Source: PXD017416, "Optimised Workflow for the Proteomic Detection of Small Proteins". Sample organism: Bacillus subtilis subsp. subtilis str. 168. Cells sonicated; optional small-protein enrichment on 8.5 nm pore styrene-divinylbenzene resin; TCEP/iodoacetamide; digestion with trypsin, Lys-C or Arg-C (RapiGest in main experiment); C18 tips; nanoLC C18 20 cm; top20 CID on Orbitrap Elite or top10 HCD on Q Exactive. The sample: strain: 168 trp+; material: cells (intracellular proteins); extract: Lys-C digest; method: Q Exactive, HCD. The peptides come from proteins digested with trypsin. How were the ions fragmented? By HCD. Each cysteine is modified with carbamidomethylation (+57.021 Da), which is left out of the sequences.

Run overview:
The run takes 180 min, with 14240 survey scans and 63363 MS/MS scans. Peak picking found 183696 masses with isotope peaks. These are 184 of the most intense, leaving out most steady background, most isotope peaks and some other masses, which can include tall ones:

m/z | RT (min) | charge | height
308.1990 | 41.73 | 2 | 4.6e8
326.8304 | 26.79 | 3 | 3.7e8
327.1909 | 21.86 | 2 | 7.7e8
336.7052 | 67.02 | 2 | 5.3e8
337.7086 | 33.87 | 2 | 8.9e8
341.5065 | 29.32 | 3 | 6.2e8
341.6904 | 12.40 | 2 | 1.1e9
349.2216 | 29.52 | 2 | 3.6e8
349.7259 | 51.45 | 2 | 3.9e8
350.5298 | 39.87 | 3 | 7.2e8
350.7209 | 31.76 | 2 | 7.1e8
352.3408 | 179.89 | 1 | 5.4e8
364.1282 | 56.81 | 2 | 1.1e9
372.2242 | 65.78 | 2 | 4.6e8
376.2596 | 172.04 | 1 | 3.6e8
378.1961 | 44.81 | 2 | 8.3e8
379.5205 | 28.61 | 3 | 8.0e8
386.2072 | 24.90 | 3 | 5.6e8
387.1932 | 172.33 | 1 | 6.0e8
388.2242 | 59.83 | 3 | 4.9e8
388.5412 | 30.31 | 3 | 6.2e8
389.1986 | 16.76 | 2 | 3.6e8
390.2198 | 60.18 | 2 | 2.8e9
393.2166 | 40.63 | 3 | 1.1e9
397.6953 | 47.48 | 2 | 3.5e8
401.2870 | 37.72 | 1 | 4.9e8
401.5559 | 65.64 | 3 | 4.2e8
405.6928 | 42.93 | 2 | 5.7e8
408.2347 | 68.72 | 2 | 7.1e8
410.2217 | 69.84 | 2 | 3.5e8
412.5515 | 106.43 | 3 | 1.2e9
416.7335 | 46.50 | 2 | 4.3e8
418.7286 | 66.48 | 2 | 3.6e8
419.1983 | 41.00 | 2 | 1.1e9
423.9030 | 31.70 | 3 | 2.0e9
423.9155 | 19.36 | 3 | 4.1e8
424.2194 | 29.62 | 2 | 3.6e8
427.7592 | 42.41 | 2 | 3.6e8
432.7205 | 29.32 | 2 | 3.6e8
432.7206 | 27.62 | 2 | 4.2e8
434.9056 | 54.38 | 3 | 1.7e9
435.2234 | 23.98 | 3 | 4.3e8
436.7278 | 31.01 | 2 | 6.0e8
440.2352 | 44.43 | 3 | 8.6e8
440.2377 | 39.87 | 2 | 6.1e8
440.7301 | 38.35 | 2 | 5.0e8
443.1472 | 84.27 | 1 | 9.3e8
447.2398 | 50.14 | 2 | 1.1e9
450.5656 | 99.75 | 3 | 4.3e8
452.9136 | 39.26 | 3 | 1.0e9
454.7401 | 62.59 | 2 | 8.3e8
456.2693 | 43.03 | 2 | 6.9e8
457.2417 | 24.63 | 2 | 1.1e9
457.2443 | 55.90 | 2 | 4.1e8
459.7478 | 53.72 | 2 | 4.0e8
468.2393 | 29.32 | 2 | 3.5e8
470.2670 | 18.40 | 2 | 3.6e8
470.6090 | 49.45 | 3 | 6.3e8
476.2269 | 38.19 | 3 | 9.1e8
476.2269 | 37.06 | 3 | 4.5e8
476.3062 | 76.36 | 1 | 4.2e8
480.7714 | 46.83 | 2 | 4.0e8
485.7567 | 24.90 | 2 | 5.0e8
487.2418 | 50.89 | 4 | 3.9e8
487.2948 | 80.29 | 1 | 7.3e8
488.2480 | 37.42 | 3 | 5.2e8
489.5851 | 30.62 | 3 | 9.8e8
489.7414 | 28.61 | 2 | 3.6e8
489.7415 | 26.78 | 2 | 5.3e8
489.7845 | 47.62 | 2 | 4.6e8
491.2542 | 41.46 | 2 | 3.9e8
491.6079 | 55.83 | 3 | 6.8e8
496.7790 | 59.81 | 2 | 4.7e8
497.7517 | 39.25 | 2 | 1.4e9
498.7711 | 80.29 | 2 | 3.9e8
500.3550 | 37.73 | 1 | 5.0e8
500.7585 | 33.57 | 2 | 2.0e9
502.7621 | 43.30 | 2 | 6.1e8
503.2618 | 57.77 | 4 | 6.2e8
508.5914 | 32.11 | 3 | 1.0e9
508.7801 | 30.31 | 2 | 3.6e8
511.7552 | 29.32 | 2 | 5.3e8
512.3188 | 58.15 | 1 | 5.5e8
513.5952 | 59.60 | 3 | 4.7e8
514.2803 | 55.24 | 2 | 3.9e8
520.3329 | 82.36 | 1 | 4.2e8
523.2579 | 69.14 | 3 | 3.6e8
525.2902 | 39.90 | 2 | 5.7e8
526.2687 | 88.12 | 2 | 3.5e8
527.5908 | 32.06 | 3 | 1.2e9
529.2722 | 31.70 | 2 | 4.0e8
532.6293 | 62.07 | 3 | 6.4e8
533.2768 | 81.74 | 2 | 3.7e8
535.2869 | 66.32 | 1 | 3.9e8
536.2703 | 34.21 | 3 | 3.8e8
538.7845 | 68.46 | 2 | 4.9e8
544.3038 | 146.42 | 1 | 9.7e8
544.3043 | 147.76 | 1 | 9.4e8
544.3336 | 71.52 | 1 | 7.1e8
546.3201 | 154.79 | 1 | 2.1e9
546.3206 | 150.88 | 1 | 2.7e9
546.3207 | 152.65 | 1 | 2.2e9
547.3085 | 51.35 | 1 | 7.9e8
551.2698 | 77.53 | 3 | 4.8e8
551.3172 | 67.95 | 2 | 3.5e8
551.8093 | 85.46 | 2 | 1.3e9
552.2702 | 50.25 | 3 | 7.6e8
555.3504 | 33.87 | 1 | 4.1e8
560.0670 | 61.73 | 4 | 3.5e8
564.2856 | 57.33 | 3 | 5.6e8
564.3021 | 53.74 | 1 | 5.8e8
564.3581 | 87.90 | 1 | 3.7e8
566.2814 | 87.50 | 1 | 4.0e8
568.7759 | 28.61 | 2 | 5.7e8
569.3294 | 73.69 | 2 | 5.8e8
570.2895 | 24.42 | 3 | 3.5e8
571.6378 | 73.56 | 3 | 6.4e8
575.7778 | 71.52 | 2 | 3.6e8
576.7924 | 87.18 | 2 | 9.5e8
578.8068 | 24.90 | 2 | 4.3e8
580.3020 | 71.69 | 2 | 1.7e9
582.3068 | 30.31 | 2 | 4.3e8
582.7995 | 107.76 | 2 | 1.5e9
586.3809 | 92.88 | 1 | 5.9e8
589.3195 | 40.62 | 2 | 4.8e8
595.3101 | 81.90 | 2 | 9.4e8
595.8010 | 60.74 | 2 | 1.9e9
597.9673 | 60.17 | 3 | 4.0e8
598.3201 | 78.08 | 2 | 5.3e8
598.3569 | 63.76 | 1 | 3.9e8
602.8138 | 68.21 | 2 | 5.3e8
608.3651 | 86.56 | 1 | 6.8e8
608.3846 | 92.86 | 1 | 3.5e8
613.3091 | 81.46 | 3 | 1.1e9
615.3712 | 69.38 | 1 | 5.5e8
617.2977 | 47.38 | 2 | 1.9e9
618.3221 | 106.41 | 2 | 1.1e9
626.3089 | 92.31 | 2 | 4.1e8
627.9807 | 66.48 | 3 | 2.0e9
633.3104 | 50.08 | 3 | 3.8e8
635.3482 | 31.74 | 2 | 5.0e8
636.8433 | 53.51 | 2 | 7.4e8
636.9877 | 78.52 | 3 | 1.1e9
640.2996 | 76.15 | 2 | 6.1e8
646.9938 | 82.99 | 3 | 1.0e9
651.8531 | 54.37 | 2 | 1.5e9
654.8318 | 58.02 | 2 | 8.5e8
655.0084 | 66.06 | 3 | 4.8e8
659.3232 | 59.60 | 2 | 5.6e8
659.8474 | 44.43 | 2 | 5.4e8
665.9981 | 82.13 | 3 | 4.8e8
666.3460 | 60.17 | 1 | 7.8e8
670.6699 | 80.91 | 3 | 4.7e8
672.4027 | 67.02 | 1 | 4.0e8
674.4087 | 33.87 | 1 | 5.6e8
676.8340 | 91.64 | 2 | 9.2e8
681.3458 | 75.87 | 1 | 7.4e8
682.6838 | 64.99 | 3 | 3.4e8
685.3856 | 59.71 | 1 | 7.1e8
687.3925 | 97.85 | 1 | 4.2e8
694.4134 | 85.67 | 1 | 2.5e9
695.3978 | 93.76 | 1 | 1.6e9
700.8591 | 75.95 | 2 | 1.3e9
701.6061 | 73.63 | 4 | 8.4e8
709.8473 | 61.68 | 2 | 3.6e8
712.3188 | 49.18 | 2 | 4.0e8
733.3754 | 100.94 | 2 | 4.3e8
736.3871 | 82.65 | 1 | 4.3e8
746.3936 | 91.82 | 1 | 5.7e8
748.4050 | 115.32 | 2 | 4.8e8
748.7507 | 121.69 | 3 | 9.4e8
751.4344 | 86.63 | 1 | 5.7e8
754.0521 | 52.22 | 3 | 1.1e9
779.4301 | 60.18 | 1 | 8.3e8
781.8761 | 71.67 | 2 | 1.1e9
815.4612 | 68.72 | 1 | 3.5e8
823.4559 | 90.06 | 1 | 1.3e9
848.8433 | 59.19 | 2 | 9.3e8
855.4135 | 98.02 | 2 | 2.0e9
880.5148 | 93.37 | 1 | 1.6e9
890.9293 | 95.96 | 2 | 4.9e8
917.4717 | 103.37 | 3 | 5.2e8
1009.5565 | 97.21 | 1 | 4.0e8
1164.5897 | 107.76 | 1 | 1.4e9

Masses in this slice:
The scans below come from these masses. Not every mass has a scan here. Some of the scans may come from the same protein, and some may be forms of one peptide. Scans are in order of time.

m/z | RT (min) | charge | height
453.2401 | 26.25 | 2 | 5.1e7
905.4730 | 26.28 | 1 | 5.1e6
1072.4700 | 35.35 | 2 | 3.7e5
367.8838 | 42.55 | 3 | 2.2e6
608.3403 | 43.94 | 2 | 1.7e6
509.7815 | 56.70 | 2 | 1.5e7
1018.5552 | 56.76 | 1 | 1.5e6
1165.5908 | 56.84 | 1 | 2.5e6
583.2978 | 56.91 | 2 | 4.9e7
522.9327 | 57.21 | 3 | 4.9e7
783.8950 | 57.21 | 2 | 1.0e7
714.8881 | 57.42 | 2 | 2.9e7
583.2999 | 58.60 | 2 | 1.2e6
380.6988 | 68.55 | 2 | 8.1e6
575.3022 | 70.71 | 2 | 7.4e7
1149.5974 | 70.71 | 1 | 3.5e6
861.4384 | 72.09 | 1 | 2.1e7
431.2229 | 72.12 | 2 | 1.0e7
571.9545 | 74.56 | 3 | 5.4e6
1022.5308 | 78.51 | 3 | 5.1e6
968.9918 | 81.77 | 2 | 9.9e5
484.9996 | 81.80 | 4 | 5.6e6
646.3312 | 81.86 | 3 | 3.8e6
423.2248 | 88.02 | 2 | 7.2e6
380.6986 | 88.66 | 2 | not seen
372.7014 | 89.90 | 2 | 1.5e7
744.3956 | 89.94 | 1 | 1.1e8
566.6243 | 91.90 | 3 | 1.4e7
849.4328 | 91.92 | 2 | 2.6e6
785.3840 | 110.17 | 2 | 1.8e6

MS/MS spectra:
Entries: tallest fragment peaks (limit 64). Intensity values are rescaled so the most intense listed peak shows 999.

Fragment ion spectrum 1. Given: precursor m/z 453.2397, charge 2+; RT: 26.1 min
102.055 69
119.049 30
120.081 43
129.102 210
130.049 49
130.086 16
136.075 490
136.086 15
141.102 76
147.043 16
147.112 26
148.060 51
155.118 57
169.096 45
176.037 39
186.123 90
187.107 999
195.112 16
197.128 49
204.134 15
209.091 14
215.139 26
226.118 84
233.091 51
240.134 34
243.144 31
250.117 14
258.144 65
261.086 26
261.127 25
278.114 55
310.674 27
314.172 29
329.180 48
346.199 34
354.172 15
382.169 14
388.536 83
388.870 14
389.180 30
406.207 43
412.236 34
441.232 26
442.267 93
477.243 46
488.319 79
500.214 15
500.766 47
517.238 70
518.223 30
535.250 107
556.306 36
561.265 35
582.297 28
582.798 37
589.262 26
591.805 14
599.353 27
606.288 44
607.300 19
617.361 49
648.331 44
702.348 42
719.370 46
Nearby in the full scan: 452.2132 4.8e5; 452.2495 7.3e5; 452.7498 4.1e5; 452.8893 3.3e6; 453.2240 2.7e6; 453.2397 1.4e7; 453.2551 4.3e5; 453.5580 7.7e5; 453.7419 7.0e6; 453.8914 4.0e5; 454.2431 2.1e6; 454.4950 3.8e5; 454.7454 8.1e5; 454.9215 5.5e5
Possible identities:
1. YNKEIAPA - 0.95
Assignments:
- y2, 187.107
- y3, 258.144
- b2, 278.114
- b3, 406.207
- b4, 535.250
- b5, 648.331
- b6, 719.370
- y2-18, 169.096
- y3-18, 240.134
- b2-17, 261.086
- b3-17, 389.180
- b4-18, 517.238
- b4-17, 518.223
- b6-17, 702.348
- a2, 250.117
- NK internal, 243.144
- EIA internal, 314.172
- KEIA internal, 442.267
- imm(E), 102.055
- imm(Y), 136.075

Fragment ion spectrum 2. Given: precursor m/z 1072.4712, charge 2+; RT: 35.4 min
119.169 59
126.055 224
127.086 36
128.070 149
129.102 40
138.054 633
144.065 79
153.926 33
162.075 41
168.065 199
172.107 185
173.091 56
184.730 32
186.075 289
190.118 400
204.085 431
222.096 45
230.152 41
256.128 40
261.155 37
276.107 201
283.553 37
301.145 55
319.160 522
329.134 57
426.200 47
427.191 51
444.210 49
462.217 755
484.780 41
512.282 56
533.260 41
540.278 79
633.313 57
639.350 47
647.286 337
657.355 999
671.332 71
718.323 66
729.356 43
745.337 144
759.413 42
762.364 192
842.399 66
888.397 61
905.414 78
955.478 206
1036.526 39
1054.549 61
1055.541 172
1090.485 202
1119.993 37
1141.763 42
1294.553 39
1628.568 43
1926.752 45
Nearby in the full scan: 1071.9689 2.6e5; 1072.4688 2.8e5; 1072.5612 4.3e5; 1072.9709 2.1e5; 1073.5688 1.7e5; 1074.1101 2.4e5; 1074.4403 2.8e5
Possible identities: no confident match

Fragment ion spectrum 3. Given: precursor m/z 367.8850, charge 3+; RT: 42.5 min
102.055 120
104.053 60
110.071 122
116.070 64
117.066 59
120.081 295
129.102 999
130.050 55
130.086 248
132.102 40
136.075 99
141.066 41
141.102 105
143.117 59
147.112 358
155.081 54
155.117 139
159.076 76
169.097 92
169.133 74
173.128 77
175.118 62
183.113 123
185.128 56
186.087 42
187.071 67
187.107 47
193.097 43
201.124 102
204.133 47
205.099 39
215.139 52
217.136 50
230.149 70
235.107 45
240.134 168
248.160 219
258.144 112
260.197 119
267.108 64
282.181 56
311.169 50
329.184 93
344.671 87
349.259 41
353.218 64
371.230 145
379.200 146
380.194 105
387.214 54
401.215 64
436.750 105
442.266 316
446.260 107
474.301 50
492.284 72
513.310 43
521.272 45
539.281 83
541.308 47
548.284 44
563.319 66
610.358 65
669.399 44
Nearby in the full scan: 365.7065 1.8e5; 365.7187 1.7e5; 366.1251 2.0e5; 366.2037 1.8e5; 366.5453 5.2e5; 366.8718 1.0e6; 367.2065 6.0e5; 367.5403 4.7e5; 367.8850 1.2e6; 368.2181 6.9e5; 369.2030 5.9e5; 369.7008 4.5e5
Possible identities:
1. KEIAPALMTK - 0.90
Assignments:
- y1, 147.112
- y2, 248.160
- y3, 379.200
- y4, 492.284
- y5, 563.319
- b2, 258.144
- b3, 371.230
- b4, 442.266
- b6, 610.358
- y1-18, 129.102
- y1-17, 130.086
- y2-17(2+), 116.070
- b2-18, 240.134
- b3-18, 353.218
- a2, 230.149
- IAP internal, 282.181
- imm(E), 102.055
- imm(M), 104.053

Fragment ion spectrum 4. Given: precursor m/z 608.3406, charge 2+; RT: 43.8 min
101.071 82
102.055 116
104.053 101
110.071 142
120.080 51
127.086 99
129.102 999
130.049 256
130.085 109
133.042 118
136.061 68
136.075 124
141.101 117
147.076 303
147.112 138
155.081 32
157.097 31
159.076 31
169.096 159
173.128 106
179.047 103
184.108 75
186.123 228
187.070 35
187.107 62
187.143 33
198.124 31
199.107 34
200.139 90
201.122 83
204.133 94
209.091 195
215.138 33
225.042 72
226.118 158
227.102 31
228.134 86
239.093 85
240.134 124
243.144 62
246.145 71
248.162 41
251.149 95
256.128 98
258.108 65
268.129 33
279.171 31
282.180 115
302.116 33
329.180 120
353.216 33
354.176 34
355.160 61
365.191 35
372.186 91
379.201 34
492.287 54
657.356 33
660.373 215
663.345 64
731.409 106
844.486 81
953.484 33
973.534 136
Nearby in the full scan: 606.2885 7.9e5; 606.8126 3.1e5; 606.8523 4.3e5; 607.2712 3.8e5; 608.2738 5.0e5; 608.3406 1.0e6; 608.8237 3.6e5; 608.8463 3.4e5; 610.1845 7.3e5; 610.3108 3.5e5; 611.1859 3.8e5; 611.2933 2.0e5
Compared with scan 3, the neutral mass is about 114.03 Da heavier. Shared peaks include scan 3's y1, y2, y3 and y4. Moved by the same mass: scan 3's b2 to 372.186 (b3 here).
Possible identities:
1. NKEIAPALMTK - 0.99
Assignments:
- y1, 147.112
- y2, 248.162
- y3, 379.201
- y4, 492.287
- y6, 660.373
- y7, 731.409
- y8, 844.486
- y9, 973.534
- b2, 243.144
- b3, 372.186
- y1-18, 129.102
- y1-17, 130.085
- b2-17, 226.118
- b3-18, 354.176
- b3-17, 355.160
- APA internal, 240.134
- IAP internal, 282.180
- IAPA internal, 353.216
- imm(E), 102.055
- imm(M), 104.053

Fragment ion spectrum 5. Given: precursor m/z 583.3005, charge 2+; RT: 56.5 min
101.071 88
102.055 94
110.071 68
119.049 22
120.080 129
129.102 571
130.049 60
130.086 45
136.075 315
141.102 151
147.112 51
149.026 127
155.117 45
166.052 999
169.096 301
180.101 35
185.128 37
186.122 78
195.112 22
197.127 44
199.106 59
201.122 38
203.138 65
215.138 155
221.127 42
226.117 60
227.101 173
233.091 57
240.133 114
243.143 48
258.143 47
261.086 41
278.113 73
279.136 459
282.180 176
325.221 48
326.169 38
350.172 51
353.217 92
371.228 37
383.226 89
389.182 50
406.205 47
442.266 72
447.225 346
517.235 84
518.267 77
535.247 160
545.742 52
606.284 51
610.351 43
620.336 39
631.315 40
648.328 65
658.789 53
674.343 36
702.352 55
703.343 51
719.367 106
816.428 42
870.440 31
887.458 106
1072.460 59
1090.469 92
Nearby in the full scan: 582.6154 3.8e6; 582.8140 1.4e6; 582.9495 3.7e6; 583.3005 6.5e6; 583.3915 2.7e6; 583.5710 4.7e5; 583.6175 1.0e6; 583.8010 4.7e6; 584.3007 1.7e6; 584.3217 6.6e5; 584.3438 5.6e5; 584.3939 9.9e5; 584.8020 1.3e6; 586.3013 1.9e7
Relative to scan 1, this peptide measures about 260.12 Da heavier. Shared peaks include that scan's b2, b3, b4, b5 and b6. Moved by the same mass: that scan's y2 to 447.225 (y4 here), y3 to 518.267 (y5 here).
Possible identities:
1. YNKEIAPALM[+15.9949] - 0.99
Assignments:
- y1, 166.052
- y2, 279.136
- y3, 350.172
- y4, 447.225
- y5, 518.267
- b2, 278.113
- b3, 406.205
- b4, 535.247
- b5, 648.328
- b6, 719.367
- b7, 816.428
- b8, 887.458
- y2-64, 215.138
- y4-64, 383.226
- b2-17, 261.086
- b3-17, 389.182
- b4-18, 517.235
- b5-17, 631.315
- b6-17, 702.352
- b8-17, 870.440
- a5, 620.336
- AP-28 internal, 141.102
- AP internal, 169.096
- IA internal, 185.128
- APA internal, 240.133
- NK internal, 243.143
- KE internal, 258.143
- IAP internal, 282.180
- IAPA internal, 353.217
- KEI internal, 371.228
- KEIA internal, 442.266
- imm(E), 102.055
- imm(Y), 136.075

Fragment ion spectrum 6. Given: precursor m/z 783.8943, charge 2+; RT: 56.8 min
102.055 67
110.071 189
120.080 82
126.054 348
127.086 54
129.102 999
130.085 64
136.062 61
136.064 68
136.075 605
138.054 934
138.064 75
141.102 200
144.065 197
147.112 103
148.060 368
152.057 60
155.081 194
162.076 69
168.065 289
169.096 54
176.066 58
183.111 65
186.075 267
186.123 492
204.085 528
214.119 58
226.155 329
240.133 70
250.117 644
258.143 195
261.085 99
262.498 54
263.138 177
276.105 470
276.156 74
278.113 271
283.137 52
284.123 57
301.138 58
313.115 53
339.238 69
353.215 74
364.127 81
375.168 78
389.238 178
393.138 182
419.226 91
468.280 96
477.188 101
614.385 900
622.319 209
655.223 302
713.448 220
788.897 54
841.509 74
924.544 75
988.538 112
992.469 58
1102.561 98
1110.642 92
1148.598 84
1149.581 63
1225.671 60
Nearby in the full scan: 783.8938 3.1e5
Possible identities:
1. NYDSVM[+15.9949]QVPKIEK - 0.99
Assignments:
- y1, 147.112
- y2, 276.156
- y3, 389.238
- y5, 614.385
- y6, 713.448
- y7, 841.509
- y8, 988.538
- b2, 278.113
- b3, 393.138
- y1-18, 129.102
- y1-17, 130.085
- y2-18, 258.143
- y8-64, 924.544
- y10-64, 1110.642
- y11-64, 1225.671
- b2-17, 261.085
- a2, 250.117
- PKI internal, 339.238
- VM[+15.9949]Q internal, 375.168
- PKIE internal, 468.280
- imm(E), 102.055
- imm(Y), 136.075

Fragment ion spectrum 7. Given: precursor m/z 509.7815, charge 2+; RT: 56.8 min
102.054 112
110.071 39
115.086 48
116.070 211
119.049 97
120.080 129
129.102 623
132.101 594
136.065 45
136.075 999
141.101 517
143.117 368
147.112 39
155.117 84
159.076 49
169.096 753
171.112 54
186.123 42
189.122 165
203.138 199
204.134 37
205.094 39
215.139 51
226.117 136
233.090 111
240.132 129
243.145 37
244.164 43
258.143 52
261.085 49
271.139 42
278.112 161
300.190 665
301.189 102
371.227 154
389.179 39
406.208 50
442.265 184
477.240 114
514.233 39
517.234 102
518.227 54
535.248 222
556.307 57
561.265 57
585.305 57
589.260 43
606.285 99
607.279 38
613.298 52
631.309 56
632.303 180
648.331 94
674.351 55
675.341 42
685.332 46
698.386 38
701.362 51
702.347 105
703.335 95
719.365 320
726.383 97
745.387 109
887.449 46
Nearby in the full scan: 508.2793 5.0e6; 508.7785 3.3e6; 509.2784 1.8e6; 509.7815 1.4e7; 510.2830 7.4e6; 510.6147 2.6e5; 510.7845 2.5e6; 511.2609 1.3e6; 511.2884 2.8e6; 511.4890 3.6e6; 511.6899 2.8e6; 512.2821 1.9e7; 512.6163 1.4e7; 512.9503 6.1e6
Against scan 1, the neutral mass is about 113.08 Da heavier. The peaks in common include that scan's b2, b3, b4, b5 and b6. Shifted by that mass: that scan's y2 to 300.190 (y3 here), y3 to 371.227 (y4 here).
Possible identities:
1. YNKEIAPAL - 0.99
Assignments:
- y1, 132.101
- y2, 203.138
- y3, 300.190
- y4, 371.227
- b2, 278.112
- b3, 406.208
- b4, 535.248
- b5, 648.331
- b6, 719.365
- b8, 887.449
- b2-17, 261.085
- b3-17, 389.179
- b4-18, 517.234
- b4-17, 518.227
- b5-17, 631.309
- b6-18, 701.362
- b6-17, 702.347
- AP-28 internal, 141.101
- AP internal, 169.096
- APA internal, 240.132
- NK internal, 243.145
- KE internal, 258.143
- KEIA internal, 442.265
- imm(E), 102.054
- imm(Y), 136.075

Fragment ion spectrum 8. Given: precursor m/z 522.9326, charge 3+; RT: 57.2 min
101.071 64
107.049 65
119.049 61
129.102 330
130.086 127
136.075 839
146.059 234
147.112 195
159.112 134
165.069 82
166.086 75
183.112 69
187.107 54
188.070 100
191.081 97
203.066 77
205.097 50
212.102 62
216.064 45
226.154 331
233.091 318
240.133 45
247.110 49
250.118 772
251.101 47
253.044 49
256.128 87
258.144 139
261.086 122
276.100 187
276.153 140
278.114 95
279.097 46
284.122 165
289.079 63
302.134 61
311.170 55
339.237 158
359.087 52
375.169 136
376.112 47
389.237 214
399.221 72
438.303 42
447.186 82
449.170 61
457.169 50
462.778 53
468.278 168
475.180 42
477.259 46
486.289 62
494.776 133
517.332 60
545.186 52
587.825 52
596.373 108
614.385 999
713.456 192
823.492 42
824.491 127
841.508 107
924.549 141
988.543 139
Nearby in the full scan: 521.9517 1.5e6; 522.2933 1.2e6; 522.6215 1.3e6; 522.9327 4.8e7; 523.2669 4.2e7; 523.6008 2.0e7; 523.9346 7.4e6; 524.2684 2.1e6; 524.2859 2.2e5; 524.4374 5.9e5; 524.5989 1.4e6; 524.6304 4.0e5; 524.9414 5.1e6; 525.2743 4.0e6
The same neutral mass as scan 6, in a different charge state and at about the same time. Shared peaks include that scan's b2, y1, y2, y3, y5, y6, y7 and y8.
Possible identities:
1. NYDSVM[+15.9949]QVPKIEK - 0.99
Assignments:
- y1, 147.112
- y2, 276.153
- y3, 389.237
- y4, 517.332
- y5, 614.385
- y6, 713.456
- y7, 841.508
- y8, 988.543
- y8(2+), 494.776
- y10(2+), 587.825
- b2, 278.114
- y1-18, 129.102
- y1-17, 130.086
- y2-18, 258.144
- y5-18, 596.373
- y7-18, 823.492
- y7-17, 824.491
- y8-64, 924.549
- y8-64(2+), 462.778
- b2-17, 261.086
- b3-17, 376.112
- a2, 250.118
- SV-28 internal, 159.112
- SV internal, 187.107
- DS internal, 203.066
- PK internal, 226.154
- VM[+15.9949] internal, 247.110
- YD-28 internal, 251.101
- M[+15.9949]Q internal, 276.100
- YD internal, 279.097
- DSV-18 internal, 284.122
- DSV internal, 302.134
- PKI internal, 339.237
- VM[+15.9949]Q internal, 375.169
- VPKI internal, 438.303
- DSVM[+15.9949] internal, 449.170
- PKIE internal, 468.278
- imm(Q), 101.071
- imm(Y), 136.075

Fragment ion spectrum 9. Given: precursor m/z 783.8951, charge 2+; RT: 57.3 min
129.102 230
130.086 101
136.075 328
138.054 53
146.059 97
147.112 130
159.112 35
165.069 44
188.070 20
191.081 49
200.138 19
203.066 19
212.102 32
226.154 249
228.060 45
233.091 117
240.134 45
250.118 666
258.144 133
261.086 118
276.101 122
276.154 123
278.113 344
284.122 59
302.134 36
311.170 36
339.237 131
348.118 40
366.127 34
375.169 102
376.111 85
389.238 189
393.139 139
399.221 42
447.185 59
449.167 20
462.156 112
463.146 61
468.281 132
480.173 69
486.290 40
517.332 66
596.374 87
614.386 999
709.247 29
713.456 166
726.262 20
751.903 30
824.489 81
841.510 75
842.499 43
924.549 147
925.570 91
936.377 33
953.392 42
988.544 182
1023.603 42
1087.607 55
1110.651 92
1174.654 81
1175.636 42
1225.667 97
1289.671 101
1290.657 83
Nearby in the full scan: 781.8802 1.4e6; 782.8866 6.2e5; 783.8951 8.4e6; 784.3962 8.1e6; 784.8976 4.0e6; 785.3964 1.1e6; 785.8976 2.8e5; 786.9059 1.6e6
Same neutral mass as scan 8, in a different charge state and at about the same time. The peaks in common include that scan's y1, y2, y3, y4, y5, y6, y7 and y8.
Possible identities:
1. NYDSVM[+15.9949]QVPKIEK - 0.99
Assignments:
- y1, 147.112
- y2, 276.154
- y3, 389.238
- y4, 517.332
- y5, 614.386
- y6, 713.456
- y7, 841.510
- y8, 988.544
- y9, 1087.607
- y10, 1174.654
- y11, 1289.671
- b2, 278.113
- b3, 393.139
- b4, 480.173
- b8, 953.392
- y1-18, 129.102
- y1-17, 130.086
- y2-18, 258.144
- y5-18, 596.374
- y7-17, 824.489
- y8-64, 924.549
- y10-64, 1110.651
- y11-64, 1225.667
- b2-17, 261.086
- b3-17, 376.111
- b4-18, 462.156
- b4-17, 463.146
- b6-17, 709.247
- b8-17, 936.377
- a2, 250.118
- DS internal, 203.066
- PK internal, 226.154
- M[+15.9949]Q internal, 276.101
- DSV-18 internal, 284.122
- DSV internal, 302.134
- PKI internal, 339.237
- YDS-18 internal, 348.118
- YDS internal, 366.127
- VM[+15.9949]Q internal, 375.169
- DSVM[+15.9949] internal, 449.167
- PKIE internal, 468.281
- imm(Y), 136.075

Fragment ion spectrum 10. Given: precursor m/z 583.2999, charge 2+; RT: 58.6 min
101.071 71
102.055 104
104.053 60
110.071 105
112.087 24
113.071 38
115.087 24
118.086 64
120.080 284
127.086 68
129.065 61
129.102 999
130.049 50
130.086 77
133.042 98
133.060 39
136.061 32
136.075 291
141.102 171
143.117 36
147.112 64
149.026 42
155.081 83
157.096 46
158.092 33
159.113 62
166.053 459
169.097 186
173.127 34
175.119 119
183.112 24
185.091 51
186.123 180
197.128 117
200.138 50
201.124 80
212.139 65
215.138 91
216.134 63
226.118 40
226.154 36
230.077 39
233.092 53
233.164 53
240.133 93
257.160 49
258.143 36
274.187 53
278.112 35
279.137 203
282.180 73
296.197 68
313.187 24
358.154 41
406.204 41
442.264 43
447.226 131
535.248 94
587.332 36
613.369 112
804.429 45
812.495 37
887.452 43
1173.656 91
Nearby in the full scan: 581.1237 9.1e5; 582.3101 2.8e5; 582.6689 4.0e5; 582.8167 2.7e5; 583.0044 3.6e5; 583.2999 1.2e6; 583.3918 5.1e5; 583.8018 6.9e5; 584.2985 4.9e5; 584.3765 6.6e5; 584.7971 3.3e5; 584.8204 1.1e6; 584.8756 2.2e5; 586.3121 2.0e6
Same precursor as scan 5, but 2 min later. Shared peaks include scan 5's b2, b3, b4, b8, y1, y2 and y4.
Possible identities:
1. YNKEIAPALM[+15.9949] - 0.99
Assignments:
- y1, 166.053
- y2, 279.137
- y4, 447.226
- b2, 278.112
- b3, 406.204
- b4, 535.248
- b8, 887.452
- y2-64, 215.138
- APA internal, 240.133
- IAP internal, 282.180
- KEIA internal, 442.264
- imm(E), 102.055
- imm(M), 104.053
- imm(Y), 136.075

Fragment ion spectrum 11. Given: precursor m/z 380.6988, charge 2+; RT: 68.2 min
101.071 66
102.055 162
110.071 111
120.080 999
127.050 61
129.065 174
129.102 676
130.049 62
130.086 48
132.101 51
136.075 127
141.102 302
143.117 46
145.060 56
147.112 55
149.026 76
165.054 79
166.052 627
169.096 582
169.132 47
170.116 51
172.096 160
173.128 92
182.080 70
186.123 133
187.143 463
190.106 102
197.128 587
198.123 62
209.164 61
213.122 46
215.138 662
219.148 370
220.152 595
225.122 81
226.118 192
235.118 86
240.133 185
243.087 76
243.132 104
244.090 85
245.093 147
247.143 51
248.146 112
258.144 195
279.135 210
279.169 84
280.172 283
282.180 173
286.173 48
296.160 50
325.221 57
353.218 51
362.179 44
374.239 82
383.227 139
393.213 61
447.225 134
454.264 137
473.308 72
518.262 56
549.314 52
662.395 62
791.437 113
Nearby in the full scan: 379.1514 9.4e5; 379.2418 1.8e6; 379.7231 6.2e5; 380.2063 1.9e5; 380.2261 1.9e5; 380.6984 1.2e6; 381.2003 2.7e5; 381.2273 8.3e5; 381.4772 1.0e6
Against scan 10, the neutral mass is about 405.20 Da lighter. The peaks in common include that scan's y1, y2 and y4.
Possible identities:
1. EIAPALM[+15.9949] - 0.60
2. another sequence or form - 0.40
Assignments:
- y1, 166.052
- y2, 279.135
- y4, 447.225
- y5, 518.262
- b2, 243.132
- y4-64, 383.227
- y5-64, 454.264
- b2-18, 225.122
- b3-18, 296.160
- b4-18, 393.213
- a1, 102.055
- a2, 215.138
- a3, 286.173

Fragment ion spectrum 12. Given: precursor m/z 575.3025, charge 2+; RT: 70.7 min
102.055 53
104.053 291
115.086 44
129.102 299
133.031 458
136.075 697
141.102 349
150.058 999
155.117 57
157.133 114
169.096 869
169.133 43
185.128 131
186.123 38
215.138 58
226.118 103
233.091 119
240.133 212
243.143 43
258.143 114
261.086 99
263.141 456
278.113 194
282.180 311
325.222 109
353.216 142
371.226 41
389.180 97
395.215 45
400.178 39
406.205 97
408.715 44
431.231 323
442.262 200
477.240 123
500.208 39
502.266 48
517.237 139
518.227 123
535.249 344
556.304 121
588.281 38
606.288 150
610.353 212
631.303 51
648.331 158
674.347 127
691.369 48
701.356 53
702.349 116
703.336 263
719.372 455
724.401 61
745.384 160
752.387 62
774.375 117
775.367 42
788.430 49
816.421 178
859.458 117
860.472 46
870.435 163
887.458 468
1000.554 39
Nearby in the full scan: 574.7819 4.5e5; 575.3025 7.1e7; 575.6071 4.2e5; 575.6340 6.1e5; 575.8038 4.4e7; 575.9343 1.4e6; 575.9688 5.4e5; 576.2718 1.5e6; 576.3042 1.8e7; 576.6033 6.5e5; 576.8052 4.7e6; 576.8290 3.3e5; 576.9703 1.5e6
Relative to scan 10, this peptide measures about 15.99 Da lighter. Recurring here: scan 10's b2, b3, b4 and b8. Shifted by that mass: scan 10's y1 to 150.058, y2 to 263.141, y4 to 431.231.
Possible identities:
1. YNKEIAPALM - 0.99
Assignments:
- y1, 150.058
- y2, 263.141
- y4, 431.231
- y5, 502.266
- b2, 278.113
- b3, 406.205
- b4, 535.249
- b5, 648.331
- b6, 719.372
- b7, 816.421
- b7(2+), 408.715
- b8, 887.458
- b2-17, 261.086
- b3-17, 389.180
- b4-18, 517.237
- b4-17, 518.227
- b5-17, 631.303
- b6-18, 701.356
- b6-17, 702.349
- b8-17, 870.435
- a7, 788.430
- a8, 859.458
- AP-28 internal, 141.102
- IA-28 internal, 157.133
- AP internal, 169.096
- IA internal, 185.128
- APA internal, 240.133
- NK internal, 243.143
- KE internal, 258.143
- IAP internal, 282.180
- IAPA internal, 353.216
- KEI internal, 371.226
- KEIA internal, 442.262
- imm(E), 102.055
- imm(M), 104.053
- imm(Y), 136.075

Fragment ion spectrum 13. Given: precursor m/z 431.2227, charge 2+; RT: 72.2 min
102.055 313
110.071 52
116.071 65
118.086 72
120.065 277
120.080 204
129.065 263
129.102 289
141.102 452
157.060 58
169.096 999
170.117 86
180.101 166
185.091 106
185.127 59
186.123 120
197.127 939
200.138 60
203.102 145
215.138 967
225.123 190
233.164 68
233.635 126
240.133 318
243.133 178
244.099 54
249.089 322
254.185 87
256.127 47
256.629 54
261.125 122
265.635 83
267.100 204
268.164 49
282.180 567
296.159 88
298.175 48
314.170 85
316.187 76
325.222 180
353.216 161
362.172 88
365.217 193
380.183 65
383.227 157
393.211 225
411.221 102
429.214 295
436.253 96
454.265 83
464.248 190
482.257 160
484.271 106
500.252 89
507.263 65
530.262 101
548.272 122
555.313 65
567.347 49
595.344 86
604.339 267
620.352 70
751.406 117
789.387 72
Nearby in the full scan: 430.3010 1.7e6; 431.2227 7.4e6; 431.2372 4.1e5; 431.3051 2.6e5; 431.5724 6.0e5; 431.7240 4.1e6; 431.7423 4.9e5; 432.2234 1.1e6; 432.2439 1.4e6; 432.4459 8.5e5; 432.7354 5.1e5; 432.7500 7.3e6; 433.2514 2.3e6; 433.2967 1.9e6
Possible identities:
1. EIAPALM[+15.9949]T - 0.99
Assignments:
- y1, 120.065
- y2, 267.100
- y3, 380.183
- y5, 548.272
- b2, 243.133
- b3, 314.170
- b4, 411.221
- b5, 482.257
- b6, 595.344
- y2-64, 203.102
- y2-18, 249.089
- y3-64, 316.187
- y3-18, 362.172
- y5-64, 484.271
- y5-18, 530.262
- y6-64, 555.313
- b2-18, 225.123
- b3-18, 296.159
- b4-18, 393.211
- b5-18, 464.248
- a1, 102.055
- a2, 215.138
- a4, 383.227
- a5, 454.265
- a6, 567.347
- APA internal, 240.133
- IAP internal, 282.180
- IAPA internal, 353.216
- PALM[+15.9949] internal, 429.214

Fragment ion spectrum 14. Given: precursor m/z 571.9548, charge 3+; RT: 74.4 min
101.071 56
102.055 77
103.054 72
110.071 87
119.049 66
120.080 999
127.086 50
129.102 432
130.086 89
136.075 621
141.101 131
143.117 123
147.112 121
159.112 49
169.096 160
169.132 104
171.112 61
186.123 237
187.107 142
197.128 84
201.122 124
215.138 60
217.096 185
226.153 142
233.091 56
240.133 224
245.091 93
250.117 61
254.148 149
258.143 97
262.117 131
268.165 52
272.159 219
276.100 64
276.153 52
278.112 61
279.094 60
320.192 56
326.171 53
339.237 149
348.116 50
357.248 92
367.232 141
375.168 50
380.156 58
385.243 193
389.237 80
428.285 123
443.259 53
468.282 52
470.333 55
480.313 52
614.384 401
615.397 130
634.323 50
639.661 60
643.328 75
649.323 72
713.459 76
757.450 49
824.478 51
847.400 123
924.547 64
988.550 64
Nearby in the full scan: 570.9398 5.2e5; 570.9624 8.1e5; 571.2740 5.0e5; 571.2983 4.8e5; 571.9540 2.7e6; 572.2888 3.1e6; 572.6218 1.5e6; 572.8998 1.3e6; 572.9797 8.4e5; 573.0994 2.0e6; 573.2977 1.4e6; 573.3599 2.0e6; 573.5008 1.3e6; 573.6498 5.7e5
Against scan 8, the neutral mass is about 147.07 Da heavier. The peaks in common include scan 8's y1, y2, y3, y5 and y8.
Possible identities:
1. FNYDSVM[+15.9949]QVPKIEK - 0.99
Assignments:
- y1, 147.112
- y2, 276.153
- y3, 389.237
- y5, 614.384
- y8, 988.550
- b2, 262.117
- y1-18, 129.102
- y1-17, 130.086
- y2-18, 258.143
- y7-17, 824.478
- y8-64, 924.547
- b2-17, 245.091
- PKI internal, 339.237
- VM[+15.9949]Q internal, 375.168
- PKIE internal, 468.282
- imm(Q), 101.071
- imm(E), 102.055
- imm(F), 120.080
- imm(Y), 136.075

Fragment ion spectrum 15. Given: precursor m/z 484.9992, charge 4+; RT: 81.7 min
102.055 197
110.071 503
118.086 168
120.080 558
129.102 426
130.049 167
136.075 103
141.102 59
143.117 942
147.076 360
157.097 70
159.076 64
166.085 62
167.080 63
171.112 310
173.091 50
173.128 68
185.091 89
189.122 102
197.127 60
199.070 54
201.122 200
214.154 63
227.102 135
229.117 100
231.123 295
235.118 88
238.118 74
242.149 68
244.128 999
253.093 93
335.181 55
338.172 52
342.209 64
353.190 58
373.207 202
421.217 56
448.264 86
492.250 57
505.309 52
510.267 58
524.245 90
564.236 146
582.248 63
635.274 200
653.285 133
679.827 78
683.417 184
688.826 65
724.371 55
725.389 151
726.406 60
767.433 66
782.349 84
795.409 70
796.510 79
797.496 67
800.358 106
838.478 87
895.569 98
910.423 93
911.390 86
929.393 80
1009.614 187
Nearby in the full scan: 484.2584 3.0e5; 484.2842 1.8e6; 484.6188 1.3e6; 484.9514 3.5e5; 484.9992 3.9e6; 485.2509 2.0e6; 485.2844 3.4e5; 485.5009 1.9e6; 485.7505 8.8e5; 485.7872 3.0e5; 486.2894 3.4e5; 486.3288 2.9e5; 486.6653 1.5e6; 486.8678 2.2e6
Possible identities:
1. AVESLHDAFELSKHPSAV - 0.90
Assignments:
- y1, 118.086
- y2, 189.122
- y4, 373.207
- y5, 510.267
- y7, 725.389
- y8, 838.478
- b2, 171.112
- y5-18, 492.250
- a2, 143.117
- SKH-18 internal, 335.181
- SKH internal, 353.190
- imm(E), 102.055
- imm(H), 110.071
- imm(F), 120.080

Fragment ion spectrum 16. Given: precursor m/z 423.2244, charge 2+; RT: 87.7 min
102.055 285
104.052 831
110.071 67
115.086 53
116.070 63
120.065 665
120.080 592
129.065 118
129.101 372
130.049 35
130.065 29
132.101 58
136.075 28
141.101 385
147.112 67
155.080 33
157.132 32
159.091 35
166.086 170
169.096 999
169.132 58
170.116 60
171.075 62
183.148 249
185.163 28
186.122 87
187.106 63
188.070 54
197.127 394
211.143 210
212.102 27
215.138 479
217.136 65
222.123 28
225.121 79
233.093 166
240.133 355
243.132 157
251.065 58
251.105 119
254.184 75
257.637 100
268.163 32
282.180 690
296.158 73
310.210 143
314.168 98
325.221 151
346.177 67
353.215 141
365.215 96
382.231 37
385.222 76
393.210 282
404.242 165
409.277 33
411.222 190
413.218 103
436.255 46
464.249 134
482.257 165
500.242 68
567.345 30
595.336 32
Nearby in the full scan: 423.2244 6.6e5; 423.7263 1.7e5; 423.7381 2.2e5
Compared with scan 13, the neutral mass is about 16.00 Da lighter. Shared peaks include scan 13's b2, b3, b4, b5, b6 and y1. Shifted by that mass: scan 13's y2 to 251.105.
Possible identities:
1. EIAPALMT - 0.99
Assignments:
- y1, 120.065
- y2, 251.105
- b2, 243.132
- b3, 314.168
- b4, 411.222
- b5, 482.257
- b6, 595.336
- y2-18, 233.093
- y3-18, 346.177
- b2-18, 225.121
- b3-18, 296.158
- b4-18, 393.210
- b5-18, 464.249
- a1, 102.055
- a2, 215.138
- a6, 567.345
- APA internal, 240.133
- IAP internal, 282.180
- IAPA internal, 353.215
- PALM internal, 413.218
- imm(M), 104.052

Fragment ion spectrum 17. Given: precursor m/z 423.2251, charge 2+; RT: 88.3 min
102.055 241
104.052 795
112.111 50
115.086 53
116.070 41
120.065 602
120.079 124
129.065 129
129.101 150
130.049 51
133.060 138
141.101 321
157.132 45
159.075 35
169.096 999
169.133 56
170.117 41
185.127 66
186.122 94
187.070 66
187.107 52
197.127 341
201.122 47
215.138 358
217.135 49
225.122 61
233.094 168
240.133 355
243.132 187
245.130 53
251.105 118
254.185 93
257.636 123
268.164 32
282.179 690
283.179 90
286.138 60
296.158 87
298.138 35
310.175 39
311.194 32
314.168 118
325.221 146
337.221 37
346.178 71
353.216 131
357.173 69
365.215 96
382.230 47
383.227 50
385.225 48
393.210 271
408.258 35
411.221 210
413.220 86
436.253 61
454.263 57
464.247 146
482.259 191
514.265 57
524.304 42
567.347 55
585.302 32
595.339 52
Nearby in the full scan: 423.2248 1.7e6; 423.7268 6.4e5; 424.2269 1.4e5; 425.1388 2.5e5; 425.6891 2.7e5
Same precursor as scan 16. Recurring here: scan 16's b2, b3, b4, b5, b6, y1 and y2.
Possible identities:
1. EIAPALMT - 0.99
Assignments:
- y1, 120.065
- y2, 251.105
- b2, 243.132
- b3, 314.168
- b4, 411.221
- b5, 482.259
- b6, 595.339
- y2-18, 233.094
- y3-18, 346.178
- y5-18, 514.265
- y6-18, 585.302
- b2-18, 225.122
- b3-18, 296.158
- b4-18, 393.210
- b5-18, 464.247
- a1, 102.055
- a2, 215.138
- a4, 383.227
- a5, 454.263
- a6, 567.347
- AP-28 internal, 141.101
- IA-28 internal, 157.132
- AP internal, 169.096
- IA internal, 185.127
- LM-28 internal, 217.135
- APA internal, 240.133
- LM internal, 245.130
- IAP internal, 282.179
- IAPA internal, 353.216
- PALM internal, 413.220
- imm(M), 104.052

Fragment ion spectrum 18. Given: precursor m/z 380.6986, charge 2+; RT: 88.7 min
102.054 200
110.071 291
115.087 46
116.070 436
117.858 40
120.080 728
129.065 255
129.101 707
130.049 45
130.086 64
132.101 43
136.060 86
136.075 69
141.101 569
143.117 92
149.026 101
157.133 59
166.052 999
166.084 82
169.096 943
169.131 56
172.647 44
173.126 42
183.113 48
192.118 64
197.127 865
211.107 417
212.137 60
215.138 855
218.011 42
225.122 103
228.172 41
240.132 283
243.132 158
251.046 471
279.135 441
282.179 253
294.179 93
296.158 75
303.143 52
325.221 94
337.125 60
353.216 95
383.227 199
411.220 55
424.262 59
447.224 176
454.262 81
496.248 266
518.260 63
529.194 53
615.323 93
Relative to scan 13, the neutral mass is about 101.05 Da lighter. Recurring here: that scan's b2 and b4. Shifted by that mass: that scan's y2 to 166.052 (y1 here), y3 to 279.135 (y2 here), y5 to 447.224 (y4 here).
Possible identities:
1. EIAPALM[+15.9949] - 0.99
Assignments:
- y1, 166.052
- y2, 279.135
- y4, 447.224
- y5, 518.260
- b2, 243.132
- b4, 411.220
- y5-64, 454.262
- b2-18, 225.122
- b3-18, 296.158
- a1, 102.054
- a2, 215.138
- a4, 383.227
- APA internal, 240.132
- IAP internal, 282.179
- IAPA internal, 353.216

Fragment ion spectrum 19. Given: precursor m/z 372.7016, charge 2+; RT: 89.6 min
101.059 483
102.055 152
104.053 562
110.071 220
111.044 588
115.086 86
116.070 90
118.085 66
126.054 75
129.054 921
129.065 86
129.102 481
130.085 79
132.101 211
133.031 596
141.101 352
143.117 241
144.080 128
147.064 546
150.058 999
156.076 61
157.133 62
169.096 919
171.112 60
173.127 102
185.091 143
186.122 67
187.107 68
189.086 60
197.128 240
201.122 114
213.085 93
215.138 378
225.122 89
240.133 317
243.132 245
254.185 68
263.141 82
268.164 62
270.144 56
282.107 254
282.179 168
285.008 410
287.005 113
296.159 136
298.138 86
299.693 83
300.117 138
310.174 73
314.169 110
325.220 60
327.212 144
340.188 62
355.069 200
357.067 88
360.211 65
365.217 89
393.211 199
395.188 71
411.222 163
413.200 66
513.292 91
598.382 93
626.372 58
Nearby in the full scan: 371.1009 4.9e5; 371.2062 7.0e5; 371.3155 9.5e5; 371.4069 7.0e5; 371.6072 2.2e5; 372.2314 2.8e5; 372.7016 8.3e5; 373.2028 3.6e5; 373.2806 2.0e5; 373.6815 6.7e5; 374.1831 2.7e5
Against scan 18, this peptide measures about 15.99 Da lighter. The peaks in common include scan 18's b2 and b4. Shifted by that mass: that scan's y1 to 150.058, y2 to 263.141.
Possible identities:
1. EIAPALM - 0.95
Assignments:
- y1, 150.058
- y2, 263.141
- b2, 243.132
- b3, 314.169
- b4, 411.222
- b2-18, 225.122
- b3-18, 296.159
- b4-18, 393.211
- a1, 102.055
- a2, 215.138
- APA internal, 240.133
- IAP internal, 282.179
- imm(M), 104.053

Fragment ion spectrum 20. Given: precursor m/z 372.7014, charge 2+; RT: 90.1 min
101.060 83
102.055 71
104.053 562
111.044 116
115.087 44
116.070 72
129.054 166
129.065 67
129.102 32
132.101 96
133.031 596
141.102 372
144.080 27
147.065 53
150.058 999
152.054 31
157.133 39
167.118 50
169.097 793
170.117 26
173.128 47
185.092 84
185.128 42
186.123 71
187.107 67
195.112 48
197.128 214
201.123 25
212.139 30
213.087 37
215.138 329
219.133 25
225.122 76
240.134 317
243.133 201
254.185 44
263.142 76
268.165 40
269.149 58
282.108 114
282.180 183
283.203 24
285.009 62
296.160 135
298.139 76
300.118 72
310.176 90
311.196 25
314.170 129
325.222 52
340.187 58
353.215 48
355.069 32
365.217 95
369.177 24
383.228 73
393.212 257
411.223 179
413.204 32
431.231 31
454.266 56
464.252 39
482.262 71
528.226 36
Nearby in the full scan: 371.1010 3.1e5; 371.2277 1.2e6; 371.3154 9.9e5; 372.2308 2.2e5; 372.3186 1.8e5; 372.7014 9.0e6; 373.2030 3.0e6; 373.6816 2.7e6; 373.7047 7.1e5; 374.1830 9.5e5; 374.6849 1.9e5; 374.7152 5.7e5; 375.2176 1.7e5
The same precursor as scan 19. Shared peaks include that scan's b2, b3, b4, y1 and y2.
Possible identities:
1. EIAPALM - 0.95
Assignments:
- y1, 150.058
- y2, 263.142
- y4, 431.231
- b2, 243.133
- b3, 314.170
- b4, 411.223
- b5, 482.262
- b2-18, 225.122
- b3-18, 296.160
- b4-18, 393.212
- b5-18, 464.252
- a1, 102.055
- a2, 215.138
- a4, 383.228
- a5, 454.266
- APA internal, 240.134
- IAP internal, 282.180
- IAPA internal, 353.215
- imm(M), 104.053

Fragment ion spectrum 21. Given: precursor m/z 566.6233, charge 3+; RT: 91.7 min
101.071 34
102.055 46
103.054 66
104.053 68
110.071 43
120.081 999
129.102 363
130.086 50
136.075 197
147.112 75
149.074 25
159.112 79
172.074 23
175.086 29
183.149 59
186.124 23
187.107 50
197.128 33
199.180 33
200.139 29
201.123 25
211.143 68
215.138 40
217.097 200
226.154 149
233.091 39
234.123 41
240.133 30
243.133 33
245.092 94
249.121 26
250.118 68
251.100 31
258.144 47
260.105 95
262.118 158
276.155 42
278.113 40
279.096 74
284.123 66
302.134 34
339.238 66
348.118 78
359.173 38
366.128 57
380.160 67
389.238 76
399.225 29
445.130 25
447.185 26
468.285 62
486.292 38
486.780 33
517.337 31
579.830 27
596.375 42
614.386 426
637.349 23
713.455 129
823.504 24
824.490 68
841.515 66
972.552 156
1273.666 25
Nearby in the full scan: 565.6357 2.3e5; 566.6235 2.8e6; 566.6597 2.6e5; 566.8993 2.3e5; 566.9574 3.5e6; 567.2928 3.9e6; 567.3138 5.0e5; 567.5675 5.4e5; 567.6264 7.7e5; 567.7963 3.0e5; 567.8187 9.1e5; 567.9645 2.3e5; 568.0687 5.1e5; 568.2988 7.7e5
Against scan 14, this peptide measures about 15.99 Da lighter. Shared peaks include that scan's b2, y1, y2, y3 and y5. Moved by the same mass: that scan's y8 to 972.552.
Possible identities:
1. FNYDSVMQVPKIEK - 0.99
Assignments:
- y1, 147.112
- y2, 276.155
- y3, 389.238
- y4, 517.337
- y5, 614.386
- y6, 713.455
- y7, 841.515
- y8, 972.552
- y8(2+), 486.780
- y10(2+), 579.830
- y11(2+), 637.349
- b2, 262.118
- y1-18, 129.102
- y1-17, 130.086
- y2-18, 258.144
- y5-18, 596.375
- y7-18, 823.504
- y7-17, 824.490
- b2-17, 245.092
- a2, 234.123
- SV-28 internal, 159.112
- SV internal, 187.107
- VP internal, 197.128
- IE-28 internal, 215.138
- PK internal, 226.154
- IE internal, 243.133
- NY-28 internal, 250.118
- YD-28 internal, 251.100
- MQ internal, 260.105
- NY internal, 278.113
- YD internal, 279.096
- DSV-18 internal, 284.123
- DSV internal, 302.134
- PKI internal, 339.238
- YDS-18 internal, 348.118
- VMQ internal, 359.173
- YDS internal, 366.128
- imm(Q), 101.071
- imm(E), 102.055
- imm(M), 104.053
- imm(F), 120.081
- imm(Y), 136.075

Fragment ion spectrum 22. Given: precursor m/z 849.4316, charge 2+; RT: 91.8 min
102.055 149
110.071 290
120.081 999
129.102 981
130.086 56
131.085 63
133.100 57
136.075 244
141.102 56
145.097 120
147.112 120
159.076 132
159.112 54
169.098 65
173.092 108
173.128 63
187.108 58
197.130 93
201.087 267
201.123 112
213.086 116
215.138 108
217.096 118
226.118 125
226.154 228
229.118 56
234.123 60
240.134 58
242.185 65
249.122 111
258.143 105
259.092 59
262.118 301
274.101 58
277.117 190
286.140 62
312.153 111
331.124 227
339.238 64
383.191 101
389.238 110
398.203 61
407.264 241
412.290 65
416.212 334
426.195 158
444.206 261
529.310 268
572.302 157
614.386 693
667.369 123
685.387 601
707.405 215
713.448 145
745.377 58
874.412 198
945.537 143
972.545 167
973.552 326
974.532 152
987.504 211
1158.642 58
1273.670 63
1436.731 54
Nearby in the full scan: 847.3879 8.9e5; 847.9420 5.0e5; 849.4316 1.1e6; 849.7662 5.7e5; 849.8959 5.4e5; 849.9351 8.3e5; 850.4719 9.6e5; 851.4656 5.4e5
Same neutral mass as scan 21, in a different charge state and at about the same time. Recurring here: scan 21's b2, y1, y3, y5, y6 and y8.
Possible identities:
1. FNYDSVMQVPKIEK - 0.99
Assignments:
- y1, 147.112
- y3, 389.238
- y5, 614.386
- y6, 713.448
- y8, 972.545
- y10, 1158.642
- y11, 1273.670
- y12, 1436.731
- b2, 262.118
- y1-18, 129.102
- y1-17, 130.086
- y2-18, 258.143
- a2, 234.123
- PKI internal, 339.238
- imm(E), 102.055
- imm(F), 120.081
- imm(Y), 136.075

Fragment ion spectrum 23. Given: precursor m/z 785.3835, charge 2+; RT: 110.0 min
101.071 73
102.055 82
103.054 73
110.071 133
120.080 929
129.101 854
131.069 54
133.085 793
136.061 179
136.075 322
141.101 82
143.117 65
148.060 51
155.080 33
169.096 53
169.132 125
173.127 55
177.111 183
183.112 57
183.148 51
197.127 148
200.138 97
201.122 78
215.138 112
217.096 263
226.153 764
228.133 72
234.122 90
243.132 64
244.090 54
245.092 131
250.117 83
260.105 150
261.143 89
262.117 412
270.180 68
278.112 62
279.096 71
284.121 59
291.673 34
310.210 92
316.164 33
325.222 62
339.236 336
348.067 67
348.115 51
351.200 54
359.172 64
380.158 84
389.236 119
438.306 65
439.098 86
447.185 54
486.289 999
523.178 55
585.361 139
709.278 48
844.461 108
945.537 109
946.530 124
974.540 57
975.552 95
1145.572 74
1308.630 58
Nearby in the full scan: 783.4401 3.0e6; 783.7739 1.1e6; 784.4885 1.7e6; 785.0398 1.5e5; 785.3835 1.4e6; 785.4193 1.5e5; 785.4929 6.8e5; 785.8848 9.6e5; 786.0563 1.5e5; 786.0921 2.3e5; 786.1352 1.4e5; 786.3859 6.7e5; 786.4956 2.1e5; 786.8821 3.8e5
Relative to scan 21, the neutral mass is about 128.10 Da lighter. Shared peaks include scan 21's b2. Moved by the same mass: scan 21's y2 to 148.060 (y1 here), y3 to 261.143 (y2 here), y4 to 389.236 (y3 here), y5 to 486.289 (y4 here), y6 to 585.361 (y5 here).
Possible identities:
1. FNYDSVMQVPKIE - 0.99
Assignments:
- y1, 148.060
- y2, 261.143
- y3, 389.236
- y4, 486.289
- y5, 585.361
- y7, 844.461
- y10, 1145.572
- y11, 1308.630
- b2, 262.117
- y2-18, 243.132
- b2-17, 245.092
- b4-17, 523.178
- b6-17, 709.278
- a2, 234.122
- VPK internal, 325.222
- PKI internal, 339.236
- VMQ internal, 359.172
- VPKI internal, 438.306
- imm(Q), 101.071
- imm(E), 102.055
- imm(F), 120.080
- imm(Y), 136.075

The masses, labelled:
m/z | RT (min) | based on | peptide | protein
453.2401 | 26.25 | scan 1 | YNKEIAPA | rplE
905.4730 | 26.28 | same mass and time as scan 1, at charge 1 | YNKEIAPA | rplE
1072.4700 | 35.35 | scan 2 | unknown | -
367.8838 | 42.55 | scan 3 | KEIAPALMTK | rplE
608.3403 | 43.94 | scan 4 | NKEIAPALMTK | rplE
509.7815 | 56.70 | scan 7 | YNKEIAPAL | rplE
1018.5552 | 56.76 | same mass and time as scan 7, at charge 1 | YNKEIAPAL | rplE
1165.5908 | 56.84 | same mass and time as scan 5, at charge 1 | YNKEIAPALM[+15.9949] | rplE
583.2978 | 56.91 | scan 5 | YNKEIAPALM[+15.9949] | rplE
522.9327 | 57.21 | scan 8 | NYDSVM[+15.9949]QVPKIEK | rplE
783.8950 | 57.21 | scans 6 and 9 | NYDSVM[+15.9949]QVPKIEK | rplE
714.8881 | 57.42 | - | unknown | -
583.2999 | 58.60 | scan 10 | YNKEIAPALM[+15.9949] | rplE
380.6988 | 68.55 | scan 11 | EIAPALM[+15.9949] (uncertain) | rplE, if the peptide is right
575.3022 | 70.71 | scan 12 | YNKEIAPALM | rplE
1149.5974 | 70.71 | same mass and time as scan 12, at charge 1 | YNKEIAPALM | rplE
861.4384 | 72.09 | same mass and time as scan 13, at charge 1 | EIAPALM[+15.9949]T | rplE
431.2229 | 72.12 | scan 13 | EIAPALM[+15.9949]T | rplE
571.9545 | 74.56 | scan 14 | FNYDSVM[+15.9949]QVPKIEK | rplE
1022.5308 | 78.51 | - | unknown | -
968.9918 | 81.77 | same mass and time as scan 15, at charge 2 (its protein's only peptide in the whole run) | AVESLHDAFELSKHPSAV | lysC (rests on one peptide)
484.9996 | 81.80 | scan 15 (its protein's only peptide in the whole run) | AVESLHDAFELSKHPSAV | lysC (rests on one peptide)
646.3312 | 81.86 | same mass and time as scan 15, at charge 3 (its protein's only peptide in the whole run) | AVESLHDAFELSKHPSAV | lysC (rests on one peptide)
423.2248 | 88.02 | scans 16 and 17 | EIAPALMT | rplE
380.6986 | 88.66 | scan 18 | EIAPALM[+15.9949] | rplE
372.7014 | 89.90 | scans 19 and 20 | EIAPALM | rplE
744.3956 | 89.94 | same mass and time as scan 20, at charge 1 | EIAPALM | rplE
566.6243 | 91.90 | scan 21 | FNYDSVMQVPKIEK | rplE
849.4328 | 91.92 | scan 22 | FNYDSVMQVPKIEK | rplE
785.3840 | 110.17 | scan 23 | FNYDSVMQVPKIE | rplE

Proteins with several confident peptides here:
- Scans 1, 3, 4, 5, 6, 7, 8, 9, 10, 12, 13, 14, 16, 17, 18, 19, 20, 21, 22 and 23: 10 peptides of Large ribosomal subunit protein uL5 (rplE, P12877). These scans cover residues 8-33 of its 179 residues. Scan 11 may belong here too.